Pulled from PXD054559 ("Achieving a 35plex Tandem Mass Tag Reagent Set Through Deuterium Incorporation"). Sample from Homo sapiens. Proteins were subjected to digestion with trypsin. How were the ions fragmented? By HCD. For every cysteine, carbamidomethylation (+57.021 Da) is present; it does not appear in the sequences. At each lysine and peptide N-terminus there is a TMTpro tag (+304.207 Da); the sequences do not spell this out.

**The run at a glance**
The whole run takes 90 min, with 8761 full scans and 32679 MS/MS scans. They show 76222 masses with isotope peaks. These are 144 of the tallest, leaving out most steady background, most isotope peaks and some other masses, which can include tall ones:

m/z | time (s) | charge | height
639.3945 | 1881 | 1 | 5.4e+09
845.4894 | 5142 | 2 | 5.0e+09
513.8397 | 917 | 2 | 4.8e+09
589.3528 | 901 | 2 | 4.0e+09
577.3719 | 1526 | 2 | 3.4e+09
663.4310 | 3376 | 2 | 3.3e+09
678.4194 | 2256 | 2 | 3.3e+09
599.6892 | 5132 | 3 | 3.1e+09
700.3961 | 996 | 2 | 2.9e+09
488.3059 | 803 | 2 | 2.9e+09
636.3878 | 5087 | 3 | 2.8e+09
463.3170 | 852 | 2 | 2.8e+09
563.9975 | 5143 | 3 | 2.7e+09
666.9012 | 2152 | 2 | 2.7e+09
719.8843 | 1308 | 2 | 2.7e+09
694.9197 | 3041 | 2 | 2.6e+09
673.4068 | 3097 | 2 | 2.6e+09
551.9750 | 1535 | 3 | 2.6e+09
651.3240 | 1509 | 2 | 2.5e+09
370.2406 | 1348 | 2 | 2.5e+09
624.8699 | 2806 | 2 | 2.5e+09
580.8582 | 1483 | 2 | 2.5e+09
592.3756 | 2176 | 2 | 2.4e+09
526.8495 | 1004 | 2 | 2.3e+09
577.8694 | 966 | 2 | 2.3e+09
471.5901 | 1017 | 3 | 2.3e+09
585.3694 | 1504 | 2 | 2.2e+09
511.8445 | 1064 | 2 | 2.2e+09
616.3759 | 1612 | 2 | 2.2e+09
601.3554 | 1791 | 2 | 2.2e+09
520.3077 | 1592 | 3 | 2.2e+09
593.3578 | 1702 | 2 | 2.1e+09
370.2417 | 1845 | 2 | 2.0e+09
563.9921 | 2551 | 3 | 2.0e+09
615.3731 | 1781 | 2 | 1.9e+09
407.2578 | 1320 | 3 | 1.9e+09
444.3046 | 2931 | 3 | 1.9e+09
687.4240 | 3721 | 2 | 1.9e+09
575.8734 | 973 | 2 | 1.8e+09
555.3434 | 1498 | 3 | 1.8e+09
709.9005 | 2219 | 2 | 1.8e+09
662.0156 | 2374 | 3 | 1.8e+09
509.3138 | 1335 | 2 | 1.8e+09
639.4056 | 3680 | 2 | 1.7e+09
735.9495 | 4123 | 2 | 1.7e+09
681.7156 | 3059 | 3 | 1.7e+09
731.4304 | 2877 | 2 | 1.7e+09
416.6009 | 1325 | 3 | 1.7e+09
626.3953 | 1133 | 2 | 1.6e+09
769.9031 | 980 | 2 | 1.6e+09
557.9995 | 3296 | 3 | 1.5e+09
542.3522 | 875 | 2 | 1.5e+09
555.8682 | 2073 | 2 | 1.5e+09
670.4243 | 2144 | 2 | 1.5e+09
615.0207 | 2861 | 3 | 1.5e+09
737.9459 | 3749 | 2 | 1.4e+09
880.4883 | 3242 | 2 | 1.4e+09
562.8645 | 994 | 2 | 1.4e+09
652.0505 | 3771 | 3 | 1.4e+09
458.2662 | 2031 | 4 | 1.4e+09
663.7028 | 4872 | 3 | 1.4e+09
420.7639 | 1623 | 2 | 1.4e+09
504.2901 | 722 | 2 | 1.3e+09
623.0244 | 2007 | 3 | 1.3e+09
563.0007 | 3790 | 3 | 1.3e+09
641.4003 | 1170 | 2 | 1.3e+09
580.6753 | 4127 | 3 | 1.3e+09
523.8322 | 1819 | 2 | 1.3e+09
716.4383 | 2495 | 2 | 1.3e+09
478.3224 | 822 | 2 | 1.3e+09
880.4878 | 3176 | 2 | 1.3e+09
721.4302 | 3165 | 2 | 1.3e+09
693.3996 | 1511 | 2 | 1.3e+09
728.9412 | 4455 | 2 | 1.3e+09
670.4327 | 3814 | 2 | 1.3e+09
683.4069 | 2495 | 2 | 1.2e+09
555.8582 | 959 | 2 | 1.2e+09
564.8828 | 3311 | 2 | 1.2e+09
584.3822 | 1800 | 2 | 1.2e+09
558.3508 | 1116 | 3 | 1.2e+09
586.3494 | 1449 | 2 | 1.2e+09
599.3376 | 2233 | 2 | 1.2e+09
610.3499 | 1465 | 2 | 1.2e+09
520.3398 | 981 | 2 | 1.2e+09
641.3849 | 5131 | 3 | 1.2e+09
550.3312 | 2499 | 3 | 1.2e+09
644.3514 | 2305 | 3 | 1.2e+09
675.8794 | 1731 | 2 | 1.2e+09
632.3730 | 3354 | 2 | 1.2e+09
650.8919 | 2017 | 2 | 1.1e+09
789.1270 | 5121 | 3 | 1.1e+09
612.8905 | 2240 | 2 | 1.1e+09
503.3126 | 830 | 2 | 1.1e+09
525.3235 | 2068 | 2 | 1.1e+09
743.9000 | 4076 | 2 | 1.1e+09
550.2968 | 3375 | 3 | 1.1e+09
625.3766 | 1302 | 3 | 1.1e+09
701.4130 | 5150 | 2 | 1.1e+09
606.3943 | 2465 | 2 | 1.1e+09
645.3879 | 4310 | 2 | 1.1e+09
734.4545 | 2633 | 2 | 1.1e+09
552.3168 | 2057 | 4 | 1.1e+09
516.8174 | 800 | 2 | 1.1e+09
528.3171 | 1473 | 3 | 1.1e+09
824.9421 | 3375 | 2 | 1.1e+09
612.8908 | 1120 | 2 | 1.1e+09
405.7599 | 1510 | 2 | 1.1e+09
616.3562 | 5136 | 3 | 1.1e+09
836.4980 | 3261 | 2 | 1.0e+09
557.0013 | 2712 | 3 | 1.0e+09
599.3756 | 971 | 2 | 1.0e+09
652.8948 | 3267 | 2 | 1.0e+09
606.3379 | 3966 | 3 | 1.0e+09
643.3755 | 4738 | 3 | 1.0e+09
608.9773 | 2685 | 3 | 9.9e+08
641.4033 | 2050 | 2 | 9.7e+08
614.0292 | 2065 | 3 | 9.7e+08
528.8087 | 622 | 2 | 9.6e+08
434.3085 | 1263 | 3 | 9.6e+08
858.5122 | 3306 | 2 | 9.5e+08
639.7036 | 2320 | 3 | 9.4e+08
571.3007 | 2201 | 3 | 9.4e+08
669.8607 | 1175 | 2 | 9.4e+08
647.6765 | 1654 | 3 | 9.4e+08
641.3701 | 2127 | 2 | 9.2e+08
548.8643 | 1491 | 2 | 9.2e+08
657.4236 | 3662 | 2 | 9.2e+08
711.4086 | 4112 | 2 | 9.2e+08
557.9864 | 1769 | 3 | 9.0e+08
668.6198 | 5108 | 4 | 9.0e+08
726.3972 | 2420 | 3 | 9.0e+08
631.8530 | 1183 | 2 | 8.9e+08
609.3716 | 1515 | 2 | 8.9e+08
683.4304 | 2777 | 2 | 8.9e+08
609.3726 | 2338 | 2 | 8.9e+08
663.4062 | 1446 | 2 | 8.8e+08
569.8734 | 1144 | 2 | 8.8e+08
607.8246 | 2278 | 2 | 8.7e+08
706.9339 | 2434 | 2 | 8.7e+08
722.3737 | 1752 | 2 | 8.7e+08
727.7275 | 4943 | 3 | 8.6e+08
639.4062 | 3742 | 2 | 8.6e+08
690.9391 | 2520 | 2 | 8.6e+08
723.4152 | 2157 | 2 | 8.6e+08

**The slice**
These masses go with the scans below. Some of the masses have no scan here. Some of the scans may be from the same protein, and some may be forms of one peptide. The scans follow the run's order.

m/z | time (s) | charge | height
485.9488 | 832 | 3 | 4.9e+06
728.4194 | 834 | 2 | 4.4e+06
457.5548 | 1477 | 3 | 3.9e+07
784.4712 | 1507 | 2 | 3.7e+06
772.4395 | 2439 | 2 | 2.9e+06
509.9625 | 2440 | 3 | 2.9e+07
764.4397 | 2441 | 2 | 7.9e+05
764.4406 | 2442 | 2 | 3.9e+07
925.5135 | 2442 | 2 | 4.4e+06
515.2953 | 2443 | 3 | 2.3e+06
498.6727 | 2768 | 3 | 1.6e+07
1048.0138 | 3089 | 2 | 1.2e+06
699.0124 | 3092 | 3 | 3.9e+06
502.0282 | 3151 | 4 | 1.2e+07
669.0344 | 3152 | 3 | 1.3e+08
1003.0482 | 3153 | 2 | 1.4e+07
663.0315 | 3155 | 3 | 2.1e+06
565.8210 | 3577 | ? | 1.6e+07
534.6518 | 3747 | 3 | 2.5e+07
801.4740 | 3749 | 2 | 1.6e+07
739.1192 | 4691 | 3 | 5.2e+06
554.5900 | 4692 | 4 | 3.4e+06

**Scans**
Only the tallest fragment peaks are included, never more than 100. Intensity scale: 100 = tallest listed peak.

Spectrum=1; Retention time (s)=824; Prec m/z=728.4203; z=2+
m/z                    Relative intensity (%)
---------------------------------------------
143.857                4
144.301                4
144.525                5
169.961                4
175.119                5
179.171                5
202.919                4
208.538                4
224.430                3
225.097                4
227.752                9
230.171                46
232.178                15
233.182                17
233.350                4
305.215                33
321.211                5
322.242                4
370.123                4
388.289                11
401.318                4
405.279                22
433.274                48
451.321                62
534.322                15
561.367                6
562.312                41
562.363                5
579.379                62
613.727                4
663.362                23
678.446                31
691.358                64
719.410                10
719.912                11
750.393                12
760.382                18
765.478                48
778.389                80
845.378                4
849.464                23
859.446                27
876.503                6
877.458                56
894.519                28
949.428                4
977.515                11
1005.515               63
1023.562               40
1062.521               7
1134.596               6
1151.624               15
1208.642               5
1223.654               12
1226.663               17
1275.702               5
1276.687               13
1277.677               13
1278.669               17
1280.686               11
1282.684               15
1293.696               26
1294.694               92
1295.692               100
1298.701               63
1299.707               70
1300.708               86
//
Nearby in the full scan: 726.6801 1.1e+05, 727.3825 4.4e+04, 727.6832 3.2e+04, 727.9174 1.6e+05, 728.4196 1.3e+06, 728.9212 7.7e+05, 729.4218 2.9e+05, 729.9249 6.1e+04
Proposed sequence: QEESVQK
Match confidence: 99%
From: ATPase family AAA domain-containing protein 3A (ATAD3A, Q9NVI7) (or a close relative)
Matched peaks: 451.321 is y1; 579.379 is y2; 678.446 is y3; 765.478 is y4; 894.519 is y5; 1023.562 is y6; 433.274 is b1; 562.312 is b2; 691.358 is b3; 778.389 is b4; 877.458 is b5; 1005.515 is b6; 561.367 is y2-H2O; 876.503 is y5-H2O; 760.382 is b4-H2O; 859.446 is b5-H2O; 405.279 is a1; 534.322 is a2; 663.362 is a3; 750.393 is a4; 849.464 is a5; 977.515 is a6; 719.410 is prec-H2O^2+; 305.215 is tag ion; 719.912 is prec-H2O^2+ isotope

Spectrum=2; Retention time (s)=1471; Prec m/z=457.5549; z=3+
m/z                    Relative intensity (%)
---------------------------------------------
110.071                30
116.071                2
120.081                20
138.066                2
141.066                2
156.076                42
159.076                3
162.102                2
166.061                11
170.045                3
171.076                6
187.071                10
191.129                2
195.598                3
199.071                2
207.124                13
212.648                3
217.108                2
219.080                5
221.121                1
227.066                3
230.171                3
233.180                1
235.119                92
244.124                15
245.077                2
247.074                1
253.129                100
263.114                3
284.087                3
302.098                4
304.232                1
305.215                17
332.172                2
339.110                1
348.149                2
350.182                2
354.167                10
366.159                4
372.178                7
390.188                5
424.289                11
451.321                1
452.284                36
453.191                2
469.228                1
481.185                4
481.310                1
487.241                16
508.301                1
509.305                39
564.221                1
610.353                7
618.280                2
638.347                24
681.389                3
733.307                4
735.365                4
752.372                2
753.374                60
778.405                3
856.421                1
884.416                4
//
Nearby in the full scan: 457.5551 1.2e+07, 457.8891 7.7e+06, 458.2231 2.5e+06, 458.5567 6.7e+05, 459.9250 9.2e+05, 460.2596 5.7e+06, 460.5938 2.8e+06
Proposed sequence: FGEDMPHPH
Match confidence: 99%
From: Protein deacetylase HDAC6 (HDAC6, Q9UBN7)
Matched peaks: 156.076 is y1; 253.129 is y2; 390.188 is y3; 195.598 is y3^2+; 487.241 is y4; 244.124 is y4^2+; 618.280 is y5; 733.307 is y6; 452.284 is b1; 509.305 is b2; 638.347 is b3; 753.374 is b4; 884.416 is b5; 138.066 is y1-H2O; 235.119 is y2-H2O; 372.178 is y3-H2O; 469.228 is y4-H2O; 735.365 is b4-H2O; 424.289 is a1; 481.310 is a2; 610.353 is a3; 856.421 is a5; 159.076 is int(GE-CO); 187.071 is int(GE); 219.080 is int(DM-CO); 227.066 is int(ED-H2O); 245.077 is int(ED); 247.074 is int(DM); 284.087 is int(GED-H2O); 302.098 is int(GED); 332.172 is int(PHP); 366.159 is int(MPH); 481.185 is int(DMPH); 110.071 is imm H; 120.081 is imm F; 305.215 is tag ion

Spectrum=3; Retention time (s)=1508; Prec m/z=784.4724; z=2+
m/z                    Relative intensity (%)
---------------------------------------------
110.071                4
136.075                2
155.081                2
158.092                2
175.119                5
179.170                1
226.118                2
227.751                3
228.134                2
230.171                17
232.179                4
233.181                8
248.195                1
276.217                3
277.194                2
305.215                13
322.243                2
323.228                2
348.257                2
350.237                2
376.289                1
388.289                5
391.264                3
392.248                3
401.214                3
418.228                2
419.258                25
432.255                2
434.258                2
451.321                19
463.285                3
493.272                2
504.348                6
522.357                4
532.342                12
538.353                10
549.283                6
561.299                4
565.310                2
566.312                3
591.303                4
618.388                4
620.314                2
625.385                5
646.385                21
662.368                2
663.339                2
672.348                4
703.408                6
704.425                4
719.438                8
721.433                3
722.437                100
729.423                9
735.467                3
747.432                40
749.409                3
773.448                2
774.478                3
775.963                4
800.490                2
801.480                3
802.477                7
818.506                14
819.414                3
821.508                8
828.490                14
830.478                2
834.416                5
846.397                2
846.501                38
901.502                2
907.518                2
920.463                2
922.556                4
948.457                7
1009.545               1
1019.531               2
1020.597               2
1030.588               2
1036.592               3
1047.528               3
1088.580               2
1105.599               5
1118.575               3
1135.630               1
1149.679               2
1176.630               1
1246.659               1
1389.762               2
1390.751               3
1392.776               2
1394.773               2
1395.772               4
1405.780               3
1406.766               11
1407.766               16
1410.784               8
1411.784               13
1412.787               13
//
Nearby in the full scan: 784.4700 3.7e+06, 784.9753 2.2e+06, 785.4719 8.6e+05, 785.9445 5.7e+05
Proposed sequence: NLNTVPSSK
Match confidence: 99%
From: VWFA and cache domain-containing protein 1 (CACHD1, Q5VU97)
Matched peaks: 451.321 is y1; 538.353 is y2; 625.385 is y3; 722.437 is y4; 821.508 is y5; 922.556 is y6; 1036.592 is y7; 1149.679 is y8; 419.258 is b1; 532.342 is b2; 646.385 is b3; 747.432 is b4; 846.501 is b5; 1030.588 is b7; 704.425 is y4-H2O; 729.423 is b4-H2O; 828.490 is b5-H2O; 391.264 is a1; 504.348 is a2; 618.388 is a3; 719.438 is a4; 818.506 is a5; 775.963 is prec-NH3^2+; 228.134 is int(LN); 305.215 is tag ion

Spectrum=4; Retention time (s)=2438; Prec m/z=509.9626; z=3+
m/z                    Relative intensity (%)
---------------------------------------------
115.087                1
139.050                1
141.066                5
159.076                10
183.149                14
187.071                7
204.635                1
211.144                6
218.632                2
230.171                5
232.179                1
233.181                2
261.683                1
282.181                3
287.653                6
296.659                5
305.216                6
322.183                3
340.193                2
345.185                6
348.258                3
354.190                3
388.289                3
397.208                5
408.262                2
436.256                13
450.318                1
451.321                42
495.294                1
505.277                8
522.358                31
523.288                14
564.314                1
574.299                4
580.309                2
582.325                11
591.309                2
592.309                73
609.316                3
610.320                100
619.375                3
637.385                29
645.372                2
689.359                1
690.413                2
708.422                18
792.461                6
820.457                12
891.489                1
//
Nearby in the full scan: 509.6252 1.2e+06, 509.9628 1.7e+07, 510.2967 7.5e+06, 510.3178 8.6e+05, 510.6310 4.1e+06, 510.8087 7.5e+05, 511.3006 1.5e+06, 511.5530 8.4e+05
Proposed sequence: MSSPLADAK
Match confidence: 99%
From: Nuclear pore complex protein Nup153 (NUP153, P49790)
Matched peaks: 451.321 is y1; 522.358 is y2; 261.683 is y2^2+; 637.385 is y3; 708.422 is y4; 436.256 is b1; 523.288 is b2; 610.320 is b3; 820.457 is b5; 891.489 is b6; 619.375 is y3-H2O; 690.413 is y4-H2O; 505.277 is b2-H2O; 592.309 is b3-H2O; 689.359 is b4-H2O; 408.262 is a1; 495.294 is a2; 582.325 is a3; 792.461 is a5; 159.076 is int(AD-CO); 183.149 is int(PL-CO); 187.071 is int(AD); 211.144 is int(PL); 282.181 is int(PLA); 397.208 is int(PLAD); 305.216 is tag ion

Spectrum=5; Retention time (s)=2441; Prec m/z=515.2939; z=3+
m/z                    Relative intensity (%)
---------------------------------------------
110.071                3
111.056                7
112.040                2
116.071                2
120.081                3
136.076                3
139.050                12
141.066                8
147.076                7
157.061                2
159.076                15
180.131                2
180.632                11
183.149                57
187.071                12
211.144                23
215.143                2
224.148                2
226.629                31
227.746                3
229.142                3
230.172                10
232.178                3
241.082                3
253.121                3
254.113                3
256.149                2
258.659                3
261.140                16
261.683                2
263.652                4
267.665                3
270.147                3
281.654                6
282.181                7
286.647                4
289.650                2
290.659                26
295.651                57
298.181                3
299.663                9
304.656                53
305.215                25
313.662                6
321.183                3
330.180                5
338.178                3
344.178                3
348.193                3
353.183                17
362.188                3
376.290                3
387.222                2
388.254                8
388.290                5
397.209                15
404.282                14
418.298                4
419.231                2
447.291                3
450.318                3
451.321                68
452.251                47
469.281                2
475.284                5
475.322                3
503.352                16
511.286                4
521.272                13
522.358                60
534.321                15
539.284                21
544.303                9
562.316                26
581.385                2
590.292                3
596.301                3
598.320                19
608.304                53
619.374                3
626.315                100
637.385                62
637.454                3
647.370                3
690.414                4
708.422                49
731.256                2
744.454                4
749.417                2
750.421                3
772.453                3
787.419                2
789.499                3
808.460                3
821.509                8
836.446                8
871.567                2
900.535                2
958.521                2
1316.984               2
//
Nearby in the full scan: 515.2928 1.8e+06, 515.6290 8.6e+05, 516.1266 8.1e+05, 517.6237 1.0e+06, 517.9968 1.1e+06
Compared with scan 4, the neutral mass is about 15.99 Da heavier. Recurring here: that scan's y1, y2, y2^2+, y3 and y4. Shifted by that mass: scan 4's b1 to 452.251, b2 to 539.284, b3 to 626.315, b5 to 836.446.
Proposed sequence: M(+15.99)SSPLADAK
Match confidence: 99%
From: Nuclear pore complex protein Nup153 (NUP153, P49790)
Matched peaks: 451.321 is y1; 522.358 is y2; 261.683 is y2^2+; 637.385 is y3; 708.422 is y4; 821.509 is y5; 452.251 is b1; 539.284 is b2; 626.315 is b3; 836.446 is b5; 619.374 is y3-H2O; 690.414 is y4-H2O; 475.284 is b2-CH4SO; 521.272 is b2-H2O; 562.316 is b3-CH4SO; 608.304 is b3-H2O; 772.453 is b5-CH4SO; 958.521 is b7-CH4SO; 511.286 is a2; 598.320 is a3; 808.460 is a5; 159.076 is int(AD-CO); 183.149 is int(PL-CO); 187.071 is int(AD); 211.144 is int(PL); 282.181 is int(PLA); 397.209 is int(PLAD); 305.215 is tag ion

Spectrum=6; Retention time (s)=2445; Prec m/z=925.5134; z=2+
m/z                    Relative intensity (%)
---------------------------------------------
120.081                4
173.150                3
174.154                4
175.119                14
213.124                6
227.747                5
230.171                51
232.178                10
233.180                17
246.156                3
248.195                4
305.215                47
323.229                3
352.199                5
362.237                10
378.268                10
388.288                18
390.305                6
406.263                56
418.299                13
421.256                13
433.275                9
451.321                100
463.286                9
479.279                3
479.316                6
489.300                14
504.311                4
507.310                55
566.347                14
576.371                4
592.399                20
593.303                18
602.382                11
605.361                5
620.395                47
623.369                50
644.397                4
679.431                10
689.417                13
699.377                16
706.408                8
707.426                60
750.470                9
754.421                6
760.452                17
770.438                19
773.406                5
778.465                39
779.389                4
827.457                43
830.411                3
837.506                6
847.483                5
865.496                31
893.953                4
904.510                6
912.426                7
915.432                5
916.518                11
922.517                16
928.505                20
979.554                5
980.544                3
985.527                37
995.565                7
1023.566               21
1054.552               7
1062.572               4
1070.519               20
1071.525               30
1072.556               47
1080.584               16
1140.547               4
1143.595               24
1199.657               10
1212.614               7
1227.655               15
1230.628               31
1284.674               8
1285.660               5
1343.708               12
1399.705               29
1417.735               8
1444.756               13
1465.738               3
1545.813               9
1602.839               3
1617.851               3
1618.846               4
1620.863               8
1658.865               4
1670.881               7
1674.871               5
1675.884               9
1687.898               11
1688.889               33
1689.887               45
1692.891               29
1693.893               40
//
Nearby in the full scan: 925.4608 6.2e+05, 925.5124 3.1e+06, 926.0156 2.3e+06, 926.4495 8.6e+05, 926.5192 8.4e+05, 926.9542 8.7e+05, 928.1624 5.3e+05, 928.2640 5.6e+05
Proposed sequence: TTLSASGTGFGDK
Match confidence: 99%
From: Nuclear pore complex protein Nup153 (NUP153, P49790)
Matched peaks: 451.321 is y1; 566.347 is y2; 623.369 is y3; 770.438 is y4; 827.457 is y5; 928.505 is y6; 985.527 is y7; 1072.556 is y8; 1143.595 is y9; 1230.628 is y10; 1343.708 is y11; 1444.756 is y12; 406.263 is b1; 507.310 is b2; 620.395 is b3; 707.426 is b4; 778.465 is b5; 865.496 is b6; 922.517 is b7; 1023.566 is b8; 1080.584 is b9; 1227.655 is b10; 1284.674 is b11; 1399.705 is b12; 605.361 is y3-H2O; 1054.552 is y8-H2O; 1212.614 is y10-H2O; 489.300 is b2-H2O; 602.382 is b3-H2O; 689.417 is b4-H2O; 760.452 is b5-H2O; 847.483 is b6-H2O; 904.510 is b7-H2O; 1062.572 is b9-H2O; 378.268 is a1; 479.316 is a2; 592.399 is a3; 679.431 is a4; 750.470 is a5; 837.506 is a6; 995.565 is a8; 1199.657 is a10; 120.081 is imm F; 305.215 is tag ion

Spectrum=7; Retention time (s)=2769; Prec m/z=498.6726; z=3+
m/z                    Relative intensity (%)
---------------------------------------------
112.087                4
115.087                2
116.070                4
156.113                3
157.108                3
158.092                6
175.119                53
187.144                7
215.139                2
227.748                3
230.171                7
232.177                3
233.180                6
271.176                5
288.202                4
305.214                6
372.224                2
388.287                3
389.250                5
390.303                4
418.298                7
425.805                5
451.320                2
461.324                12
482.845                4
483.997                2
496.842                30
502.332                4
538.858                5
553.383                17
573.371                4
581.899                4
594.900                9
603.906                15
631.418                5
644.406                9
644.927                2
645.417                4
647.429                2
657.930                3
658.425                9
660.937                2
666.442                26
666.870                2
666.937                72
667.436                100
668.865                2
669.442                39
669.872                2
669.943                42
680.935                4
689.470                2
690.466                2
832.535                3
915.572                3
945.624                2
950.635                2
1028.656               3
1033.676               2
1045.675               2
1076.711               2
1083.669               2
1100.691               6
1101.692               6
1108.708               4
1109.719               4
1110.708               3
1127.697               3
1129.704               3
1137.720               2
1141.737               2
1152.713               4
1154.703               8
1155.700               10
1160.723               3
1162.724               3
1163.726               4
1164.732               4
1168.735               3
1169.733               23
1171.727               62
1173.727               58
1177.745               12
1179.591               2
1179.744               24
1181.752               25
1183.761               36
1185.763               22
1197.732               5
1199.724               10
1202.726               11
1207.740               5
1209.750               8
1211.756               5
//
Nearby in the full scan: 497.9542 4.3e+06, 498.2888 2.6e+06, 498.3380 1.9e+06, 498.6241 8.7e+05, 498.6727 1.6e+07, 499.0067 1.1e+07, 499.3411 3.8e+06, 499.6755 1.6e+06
Proposed sequence: LKAAITIR
Match confidence: 99%
From: ATP-binding cassette sub-family E member 1 (ABCE1, P61221)
Matched peaks: 175.119 is y1; 288.202 is y2; 389.250 is y3; 502.332 is y4; 573.371 is y5; 644.406 is y6; 1076.711 is y7; 538.858 is y7^2+; 418.298 is b1; 425.805 is b2^2+; 461.324 is b3^2+; 496.842 is b4^2+; 553.383 is b5^2+; 603.906 is b6^2+; 157.108 is y1-H2O; 158.092 is y1-NH3; 271.176 is y2-NH3; 372.224 is y3-NH3; 594.900 is b6-H2O^2+; 390.303 is a1; 112.087 is imm R-NH3; 305.214 is tag ion

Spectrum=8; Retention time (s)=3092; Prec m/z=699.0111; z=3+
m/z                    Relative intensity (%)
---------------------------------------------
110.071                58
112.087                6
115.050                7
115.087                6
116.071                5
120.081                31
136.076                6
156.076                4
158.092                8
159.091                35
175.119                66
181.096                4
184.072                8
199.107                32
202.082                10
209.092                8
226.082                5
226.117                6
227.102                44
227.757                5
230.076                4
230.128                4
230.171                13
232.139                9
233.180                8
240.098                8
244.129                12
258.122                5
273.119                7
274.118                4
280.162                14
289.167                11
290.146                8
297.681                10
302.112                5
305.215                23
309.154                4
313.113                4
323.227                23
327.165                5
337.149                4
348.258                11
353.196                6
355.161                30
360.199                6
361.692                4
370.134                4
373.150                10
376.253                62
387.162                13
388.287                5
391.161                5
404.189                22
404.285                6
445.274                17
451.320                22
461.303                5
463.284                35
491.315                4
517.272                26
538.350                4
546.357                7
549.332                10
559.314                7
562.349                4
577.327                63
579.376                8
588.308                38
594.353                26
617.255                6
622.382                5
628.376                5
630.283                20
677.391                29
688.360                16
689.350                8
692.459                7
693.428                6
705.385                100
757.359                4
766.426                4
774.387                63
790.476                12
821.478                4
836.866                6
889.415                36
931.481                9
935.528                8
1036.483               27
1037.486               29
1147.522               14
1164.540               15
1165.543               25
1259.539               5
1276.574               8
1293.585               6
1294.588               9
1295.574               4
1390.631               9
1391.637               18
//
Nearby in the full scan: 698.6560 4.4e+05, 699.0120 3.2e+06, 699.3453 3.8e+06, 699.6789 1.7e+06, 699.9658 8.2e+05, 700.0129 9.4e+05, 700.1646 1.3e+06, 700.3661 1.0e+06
Proposed sequence: ASNQPEQFDWAINDR
Match confidence: 99%
From: ATPase family AAA domain-containing protein 3A (ATAD3A, Q9NVI7)
Matched peaks: 175.119 is y1; 290.146 is y2; 404.189 is y3; 517.272 is y4; 588.308 is y5; 774.387 is y6; 889.415 is y7; 1036.483 is y8; 1164.540 is y9; 1293.585 is y10; 1390.631 is y11; 376.253 is b1; 463.284 is b2; 577.327 is b3; 705.385 is b4; 931.481 is b6; 158.092 is y1-NH3; 273.119 is y2-NH3; 387.162 is y3-NH3; 757.359 is y6-NH3; 1147.522 is y9-NH3; 445.274 is b2-H2O; 559.314 is b3-H2O; 688.360 is b4-NH3; 348.258 is a1; 549.332 is a3; 677.391 is a4; 184.072 is int(SN-H2O); 199.107 is int(PE-CO); 202.082 is int(SN); 209.092 is int(PE-H2O); 226.117 is int(QP); 227.102 is int(PE); 230.076 is int(ND); 230.128 is int(WA-CO); 258.122 is int(WA); 274.118 is int(DW-CO); 302.112 is int(DW); 337.149 is int(QPE-H2O); 355.161 is int(QPE); 373.150 is int(DWA); 391.161 is int(QFD); 617.255 is int(PEQFD); 112.087 is imm R-NH3; 120.081 is imm F; 159.091 is imm W; 305.215 is tag ion; 1037.486 is y8 isotope; 1294.588 is y10 isotope

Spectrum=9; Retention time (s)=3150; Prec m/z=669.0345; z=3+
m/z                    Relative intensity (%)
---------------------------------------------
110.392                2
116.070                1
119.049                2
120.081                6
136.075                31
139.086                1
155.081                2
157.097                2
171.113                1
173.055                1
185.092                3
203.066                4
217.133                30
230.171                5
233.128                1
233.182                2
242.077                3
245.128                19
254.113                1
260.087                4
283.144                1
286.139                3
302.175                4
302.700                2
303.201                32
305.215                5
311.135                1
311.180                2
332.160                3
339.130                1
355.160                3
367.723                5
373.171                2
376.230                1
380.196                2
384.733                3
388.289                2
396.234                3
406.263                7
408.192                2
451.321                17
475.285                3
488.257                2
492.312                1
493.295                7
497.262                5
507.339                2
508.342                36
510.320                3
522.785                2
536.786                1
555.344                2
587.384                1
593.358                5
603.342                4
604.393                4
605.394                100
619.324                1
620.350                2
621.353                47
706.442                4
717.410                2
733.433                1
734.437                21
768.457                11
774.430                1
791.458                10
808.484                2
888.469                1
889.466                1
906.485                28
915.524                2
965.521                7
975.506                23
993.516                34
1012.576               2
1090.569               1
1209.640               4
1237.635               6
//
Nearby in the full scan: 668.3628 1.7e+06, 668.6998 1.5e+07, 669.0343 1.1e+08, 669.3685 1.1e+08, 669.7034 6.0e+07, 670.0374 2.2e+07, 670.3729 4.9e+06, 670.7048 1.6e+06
Proposed sequence: TSQLGDSPFYPGK
Match confidence: 99%
From: Nuclear pore complex protein Nup153 (NUP153, P49790)
Matched peaks: 451.321 is y1; 508.342 is y2; 605.394 is y3; 303.201 is y3^2+; 768.457 is y4; 384.733 is y4^2+; 915.524 is y5; 1012.576 is y6; 406.263 is b1; 493.295 is b2; 621.353 is b3; 734.437 is b4; 791.458 is b5; 906.485 is b6; 993.516 is b7; 1090.569 is b8; 1237.635 is b9; 587.384 is y3-H2O; 475.285 is b2-H2O; 603.342 is b3-H2O; 717.410 is b4-NH3; 774.430 is b5-NH3; 888.469 is b6-H2O; 889.466 is b6-NH3; 975.506 is b7-H2O; 593.358 is a3; 706.442 is a4; 965.521 is a7; 1209.640 is a9; 155.081 is int(PG); 157.097 is int(SP-CO); 171.113 is int(LG); 173.055 is int(GD); 185.092 is int(SP); 203.066 is int(DS); 217.133 is int(PF-CO); 242.077 is int(GDS-H2O); 245.128 is int(PF); 260.087 is int(GDS); 286.139 is int(LGD); 332.160 is int(SPF); 373.171 is int(LGDS); 408.192 is int(PFY); 120.081 is imm F; 136.075 is imm Y; 305.215 is tag ion

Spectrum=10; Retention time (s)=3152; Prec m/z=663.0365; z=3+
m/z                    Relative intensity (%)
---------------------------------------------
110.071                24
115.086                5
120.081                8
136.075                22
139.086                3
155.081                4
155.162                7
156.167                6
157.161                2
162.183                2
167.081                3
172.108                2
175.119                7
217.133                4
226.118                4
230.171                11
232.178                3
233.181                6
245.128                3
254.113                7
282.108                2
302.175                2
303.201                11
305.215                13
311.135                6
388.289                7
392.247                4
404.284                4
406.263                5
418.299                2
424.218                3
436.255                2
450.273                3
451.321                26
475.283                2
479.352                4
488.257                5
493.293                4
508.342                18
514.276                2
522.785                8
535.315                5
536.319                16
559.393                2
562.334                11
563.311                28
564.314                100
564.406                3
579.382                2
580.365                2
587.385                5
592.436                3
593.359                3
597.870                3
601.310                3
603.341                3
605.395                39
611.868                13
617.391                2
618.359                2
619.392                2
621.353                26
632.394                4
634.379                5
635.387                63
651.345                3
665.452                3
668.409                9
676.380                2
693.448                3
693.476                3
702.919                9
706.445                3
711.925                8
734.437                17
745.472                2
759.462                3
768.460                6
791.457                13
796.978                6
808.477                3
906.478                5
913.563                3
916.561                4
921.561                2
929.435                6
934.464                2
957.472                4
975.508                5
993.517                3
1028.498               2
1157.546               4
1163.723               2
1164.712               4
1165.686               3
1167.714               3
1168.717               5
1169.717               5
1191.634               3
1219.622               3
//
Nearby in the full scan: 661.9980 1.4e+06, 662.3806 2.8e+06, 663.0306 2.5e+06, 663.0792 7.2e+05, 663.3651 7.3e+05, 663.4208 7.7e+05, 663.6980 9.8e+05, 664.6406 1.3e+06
Relative to scan 9, the neutral mass is about 17.99 Da lighter. The peaks in common include that scan's b4, b5, b6, y1, y2, y3, y3^2+ and y4. Shifted by that mass: scan 9's b7 to 975.508, b9 to 1219.622.
Proposed sequence: TSQLGDS(-18.01)PFYPGK
Match confidence: 80%
From: Nuclear pore complex protein Nup153 (NUP153, P49790), if the peptide is right
Matched peaks: 451.321 is y1; 508.342 is y2; 605.395 is y3; 303.201 is y3^2+; 768.460 is y4; 406.263 is b1; 493.293 is b2; 621.353 is b3; 734.437 is b4; 791.457 is b5; 906.478 is b6; 975.508 is b7; 1219.622 is b9; 587.385 is y3-H2O; 475.283 is b2-H2O; 603.341 is b3-H2O; 593.359 is a3; 706.445 is a4; 1191.634 is a9; 282.108 is int(DS(-18.01)P); 120.081 is imm F; 136.075 is imm Y; 305.215 is tag ion

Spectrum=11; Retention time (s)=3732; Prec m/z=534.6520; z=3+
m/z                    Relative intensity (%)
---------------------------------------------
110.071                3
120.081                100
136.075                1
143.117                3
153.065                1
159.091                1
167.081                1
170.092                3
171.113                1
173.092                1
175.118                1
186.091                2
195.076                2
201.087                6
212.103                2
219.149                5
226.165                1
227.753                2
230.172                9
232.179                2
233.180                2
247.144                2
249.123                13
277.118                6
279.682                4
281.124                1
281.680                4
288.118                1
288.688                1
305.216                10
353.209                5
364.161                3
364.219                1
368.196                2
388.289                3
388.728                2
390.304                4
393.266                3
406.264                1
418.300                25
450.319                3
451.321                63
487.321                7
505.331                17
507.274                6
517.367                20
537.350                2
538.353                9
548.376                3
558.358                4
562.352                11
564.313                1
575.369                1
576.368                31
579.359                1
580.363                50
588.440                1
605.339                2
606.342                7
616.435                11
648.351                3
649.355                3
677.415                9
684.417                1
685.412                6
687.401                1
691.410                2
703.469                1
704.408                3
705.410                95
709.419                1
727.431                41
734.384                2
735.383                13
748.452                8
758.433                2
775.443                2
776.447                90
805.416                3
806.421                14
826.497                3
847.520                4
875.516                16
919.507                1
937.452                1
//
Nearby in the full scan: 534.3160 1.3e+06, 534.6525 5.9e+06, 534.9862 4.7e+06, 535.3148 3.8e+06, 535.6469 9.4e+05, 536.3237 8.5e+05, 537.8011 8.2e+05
Proposed sequence: LSAEAVFEK
Match confidence: 99%
From: Exopolyphosphatase PRUNE1 (PRUNE1, Q86TP1)
Matched peaks: 451.321 is y1; 226.165 is y1^2+; 580.363 is y2; 727.431 is y3; 364.219 is y3^2+; 826.497 is y4; 418.300 is b1; 505.331 is b2; 576.368 is b3; 705.410 is b4; 776.447 is b5; 875.516 is b6; 562.352 is y2-H2O; 281.680 is y2-H2O^2+; 709.419 is y3-H2O; 487.321 is b2-H2O; 558.358 is b3-H2O; 687.401 is b4-H2O; 758.433 is b5-H2O; 390.304 is a1; 548.376 is a3; 677.415 is a4; 748.452 is a5; 847.520 is a6; 143.117 is int(AV-CO); 171.113 is int(AV); 173.092 is int(AE-CO); 201.087 is int(AE); 219.149 is int(VF-CO); 247.144 is int(VF); 249.123 is int(FE-CO); 277.118 is int(FE); 288.118 is int(SAE); 120.081 is imm F; 305.216 is tag ion
Probably mixed in: SDVEAIFSK (3+, m/z 535.31): 507.274 is b2; 538.353 is y2; 606.342 is b3; 735.383 is b4; 806.421 is b5; 919.507 is b6

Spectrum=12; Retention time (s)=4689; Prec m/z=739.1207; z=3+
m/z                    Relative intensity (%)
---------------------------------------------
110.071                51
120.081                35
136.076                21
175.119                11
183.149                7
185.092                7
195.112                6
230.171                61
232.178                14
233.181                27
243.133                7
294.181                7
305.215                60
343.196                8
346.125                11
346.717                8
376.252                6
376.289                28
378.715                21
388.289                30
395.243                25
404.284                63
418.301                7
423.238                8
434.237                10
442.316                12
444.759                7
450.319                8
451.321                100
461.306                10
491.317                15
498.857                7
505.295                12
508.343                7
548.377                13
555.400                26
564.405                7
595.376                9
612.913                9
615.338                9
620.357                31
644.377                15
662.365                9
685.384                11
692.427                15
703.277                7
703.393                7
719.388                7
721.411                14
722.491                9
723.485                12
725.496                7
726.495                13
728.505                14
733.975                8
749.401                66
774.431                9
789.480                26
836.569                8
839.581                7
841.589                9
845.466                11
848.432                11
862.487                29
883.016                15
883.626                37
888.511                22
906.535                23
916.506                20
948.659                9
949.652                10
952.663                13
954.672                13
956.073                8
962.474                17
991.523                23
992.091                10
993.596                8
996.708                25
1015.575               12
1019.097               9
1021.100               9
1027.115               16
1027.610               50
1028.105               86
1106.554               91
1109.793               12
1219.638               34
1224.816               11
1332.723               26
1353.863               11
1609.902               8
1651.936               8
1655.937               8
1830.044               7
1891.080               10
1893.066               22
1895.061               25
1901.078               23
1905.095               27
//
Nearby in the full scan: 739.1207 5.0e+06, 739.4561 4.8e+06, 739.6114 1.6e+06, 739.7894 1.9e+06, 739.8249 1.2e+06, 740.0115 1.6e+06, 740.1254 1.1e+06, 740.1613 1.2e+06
Proposed sequence: VSEEIEDIIKK
Match confidence: 99%
From: Gamma-glutamylcyclotransferase (GGCT, O75223)
Matched peaks: 451.321 is y1; 883.626 is y2; 442.316 is y2^2+; 996.708 is y3; 498.857 is y3^2+; 1109.793 is y4; 555.400 is y4^2+; 1224.816 is y5; 612.913 is y5^2+; 1353.863 is y6; 733.975 is y7^2+; 906.535 is y10^2+; 404.284 is b1; 491.317 is b2; 620.357 is b3; 749.401 is b4; 862.487 is b5; 991.523 is b6; 1106.554 is b7; 1219.638 is b8; 1332.723 is b9; 883.016 is b10^2+; 376.289 is a1; 721.411 is a4; 346.125 is int(SEE); 305.215 is tag ion

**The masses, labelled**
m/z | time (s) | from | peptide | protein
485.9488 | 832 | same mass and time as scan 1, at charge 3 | QEESVQK | ATAD3A (or a close relative)
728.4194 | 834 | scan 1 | QEESVQK | ATAD3A (or a close relative)
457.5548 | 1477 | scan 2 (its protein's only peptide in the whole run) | FGEDMPHPH | HDAC6 (rests on one peptide)
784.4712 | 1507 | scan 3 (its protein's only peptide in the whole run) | NLNTVPSSK | CACHD1 (rests on one peptide)
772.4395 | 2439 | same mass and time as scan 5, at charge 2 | M(+15.99)SSPLADAK | NUP153
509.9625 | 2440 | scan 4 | MSSPLADAK | NUP153
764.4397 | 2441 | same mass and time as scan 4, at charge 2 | MSSPLADAK | NUP153
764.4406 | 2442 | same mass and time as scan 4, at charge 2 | MSSPLADAK | NUP153
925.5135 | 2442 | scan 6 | TTLSASGTGFGDK | NUP153
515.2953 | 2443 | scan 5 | M(+15.99)SSPLADAK | NUP153
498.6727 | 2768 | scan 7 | LKAAITIR | ABCE1
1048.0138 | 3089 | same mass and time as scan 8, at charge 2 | ASNQPEQFDWAINDR | ATAD3A
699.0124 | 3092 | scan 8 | ASNQPEQFDWAINDR | ATAD3A
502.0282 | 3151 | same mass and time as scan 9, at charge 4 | TSQLGDSPFYPGK | NUP153
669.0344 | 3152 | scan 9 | TSQLGDSPFYPGK | NUP153
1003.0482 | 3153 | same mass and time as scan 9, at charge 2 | TSQLGDSPFYPGK | NUP153
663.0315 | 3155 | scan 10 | TSQLGDS(-18.01)PFYPGK (uncertain) | NUP153, if the peptide is right
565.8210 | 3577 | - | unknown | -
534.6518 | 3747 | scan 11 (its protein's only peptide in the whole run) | LSAEAVFEK | PRUNE1 (rests on one peptide)
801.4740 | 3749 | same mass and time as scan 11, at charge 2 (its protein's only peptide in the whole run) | LSAEAVFEK | PRUNE1 (rests on one peptide)
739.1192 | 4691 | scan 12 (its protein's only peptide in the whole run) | VSEEIEDIIKK | GGCT (rests on one peptide)
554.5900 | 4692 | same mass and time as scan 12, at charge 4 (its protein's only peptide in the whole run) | VSEEIEDIIKK | GGCT (rests on one peptide)

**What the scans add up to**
- Scans 1 and 8: 2 peptides of ATPase family AAA domain-containing protein 3A (ATAD3A, Q9NVI7). These scans cover residues 159-165 and 452-466 of its 586 residues. 1 of the peptides could also come from a close relative.
- Scans 4, 5, 6 and 9: 3 peptides of Nuclear pore complex protein Nup153 (NUP153, P49790). These scans cover residues 251-263, 318-326 and 706-718 of its 1475 residues. Scan 10 may belong here too.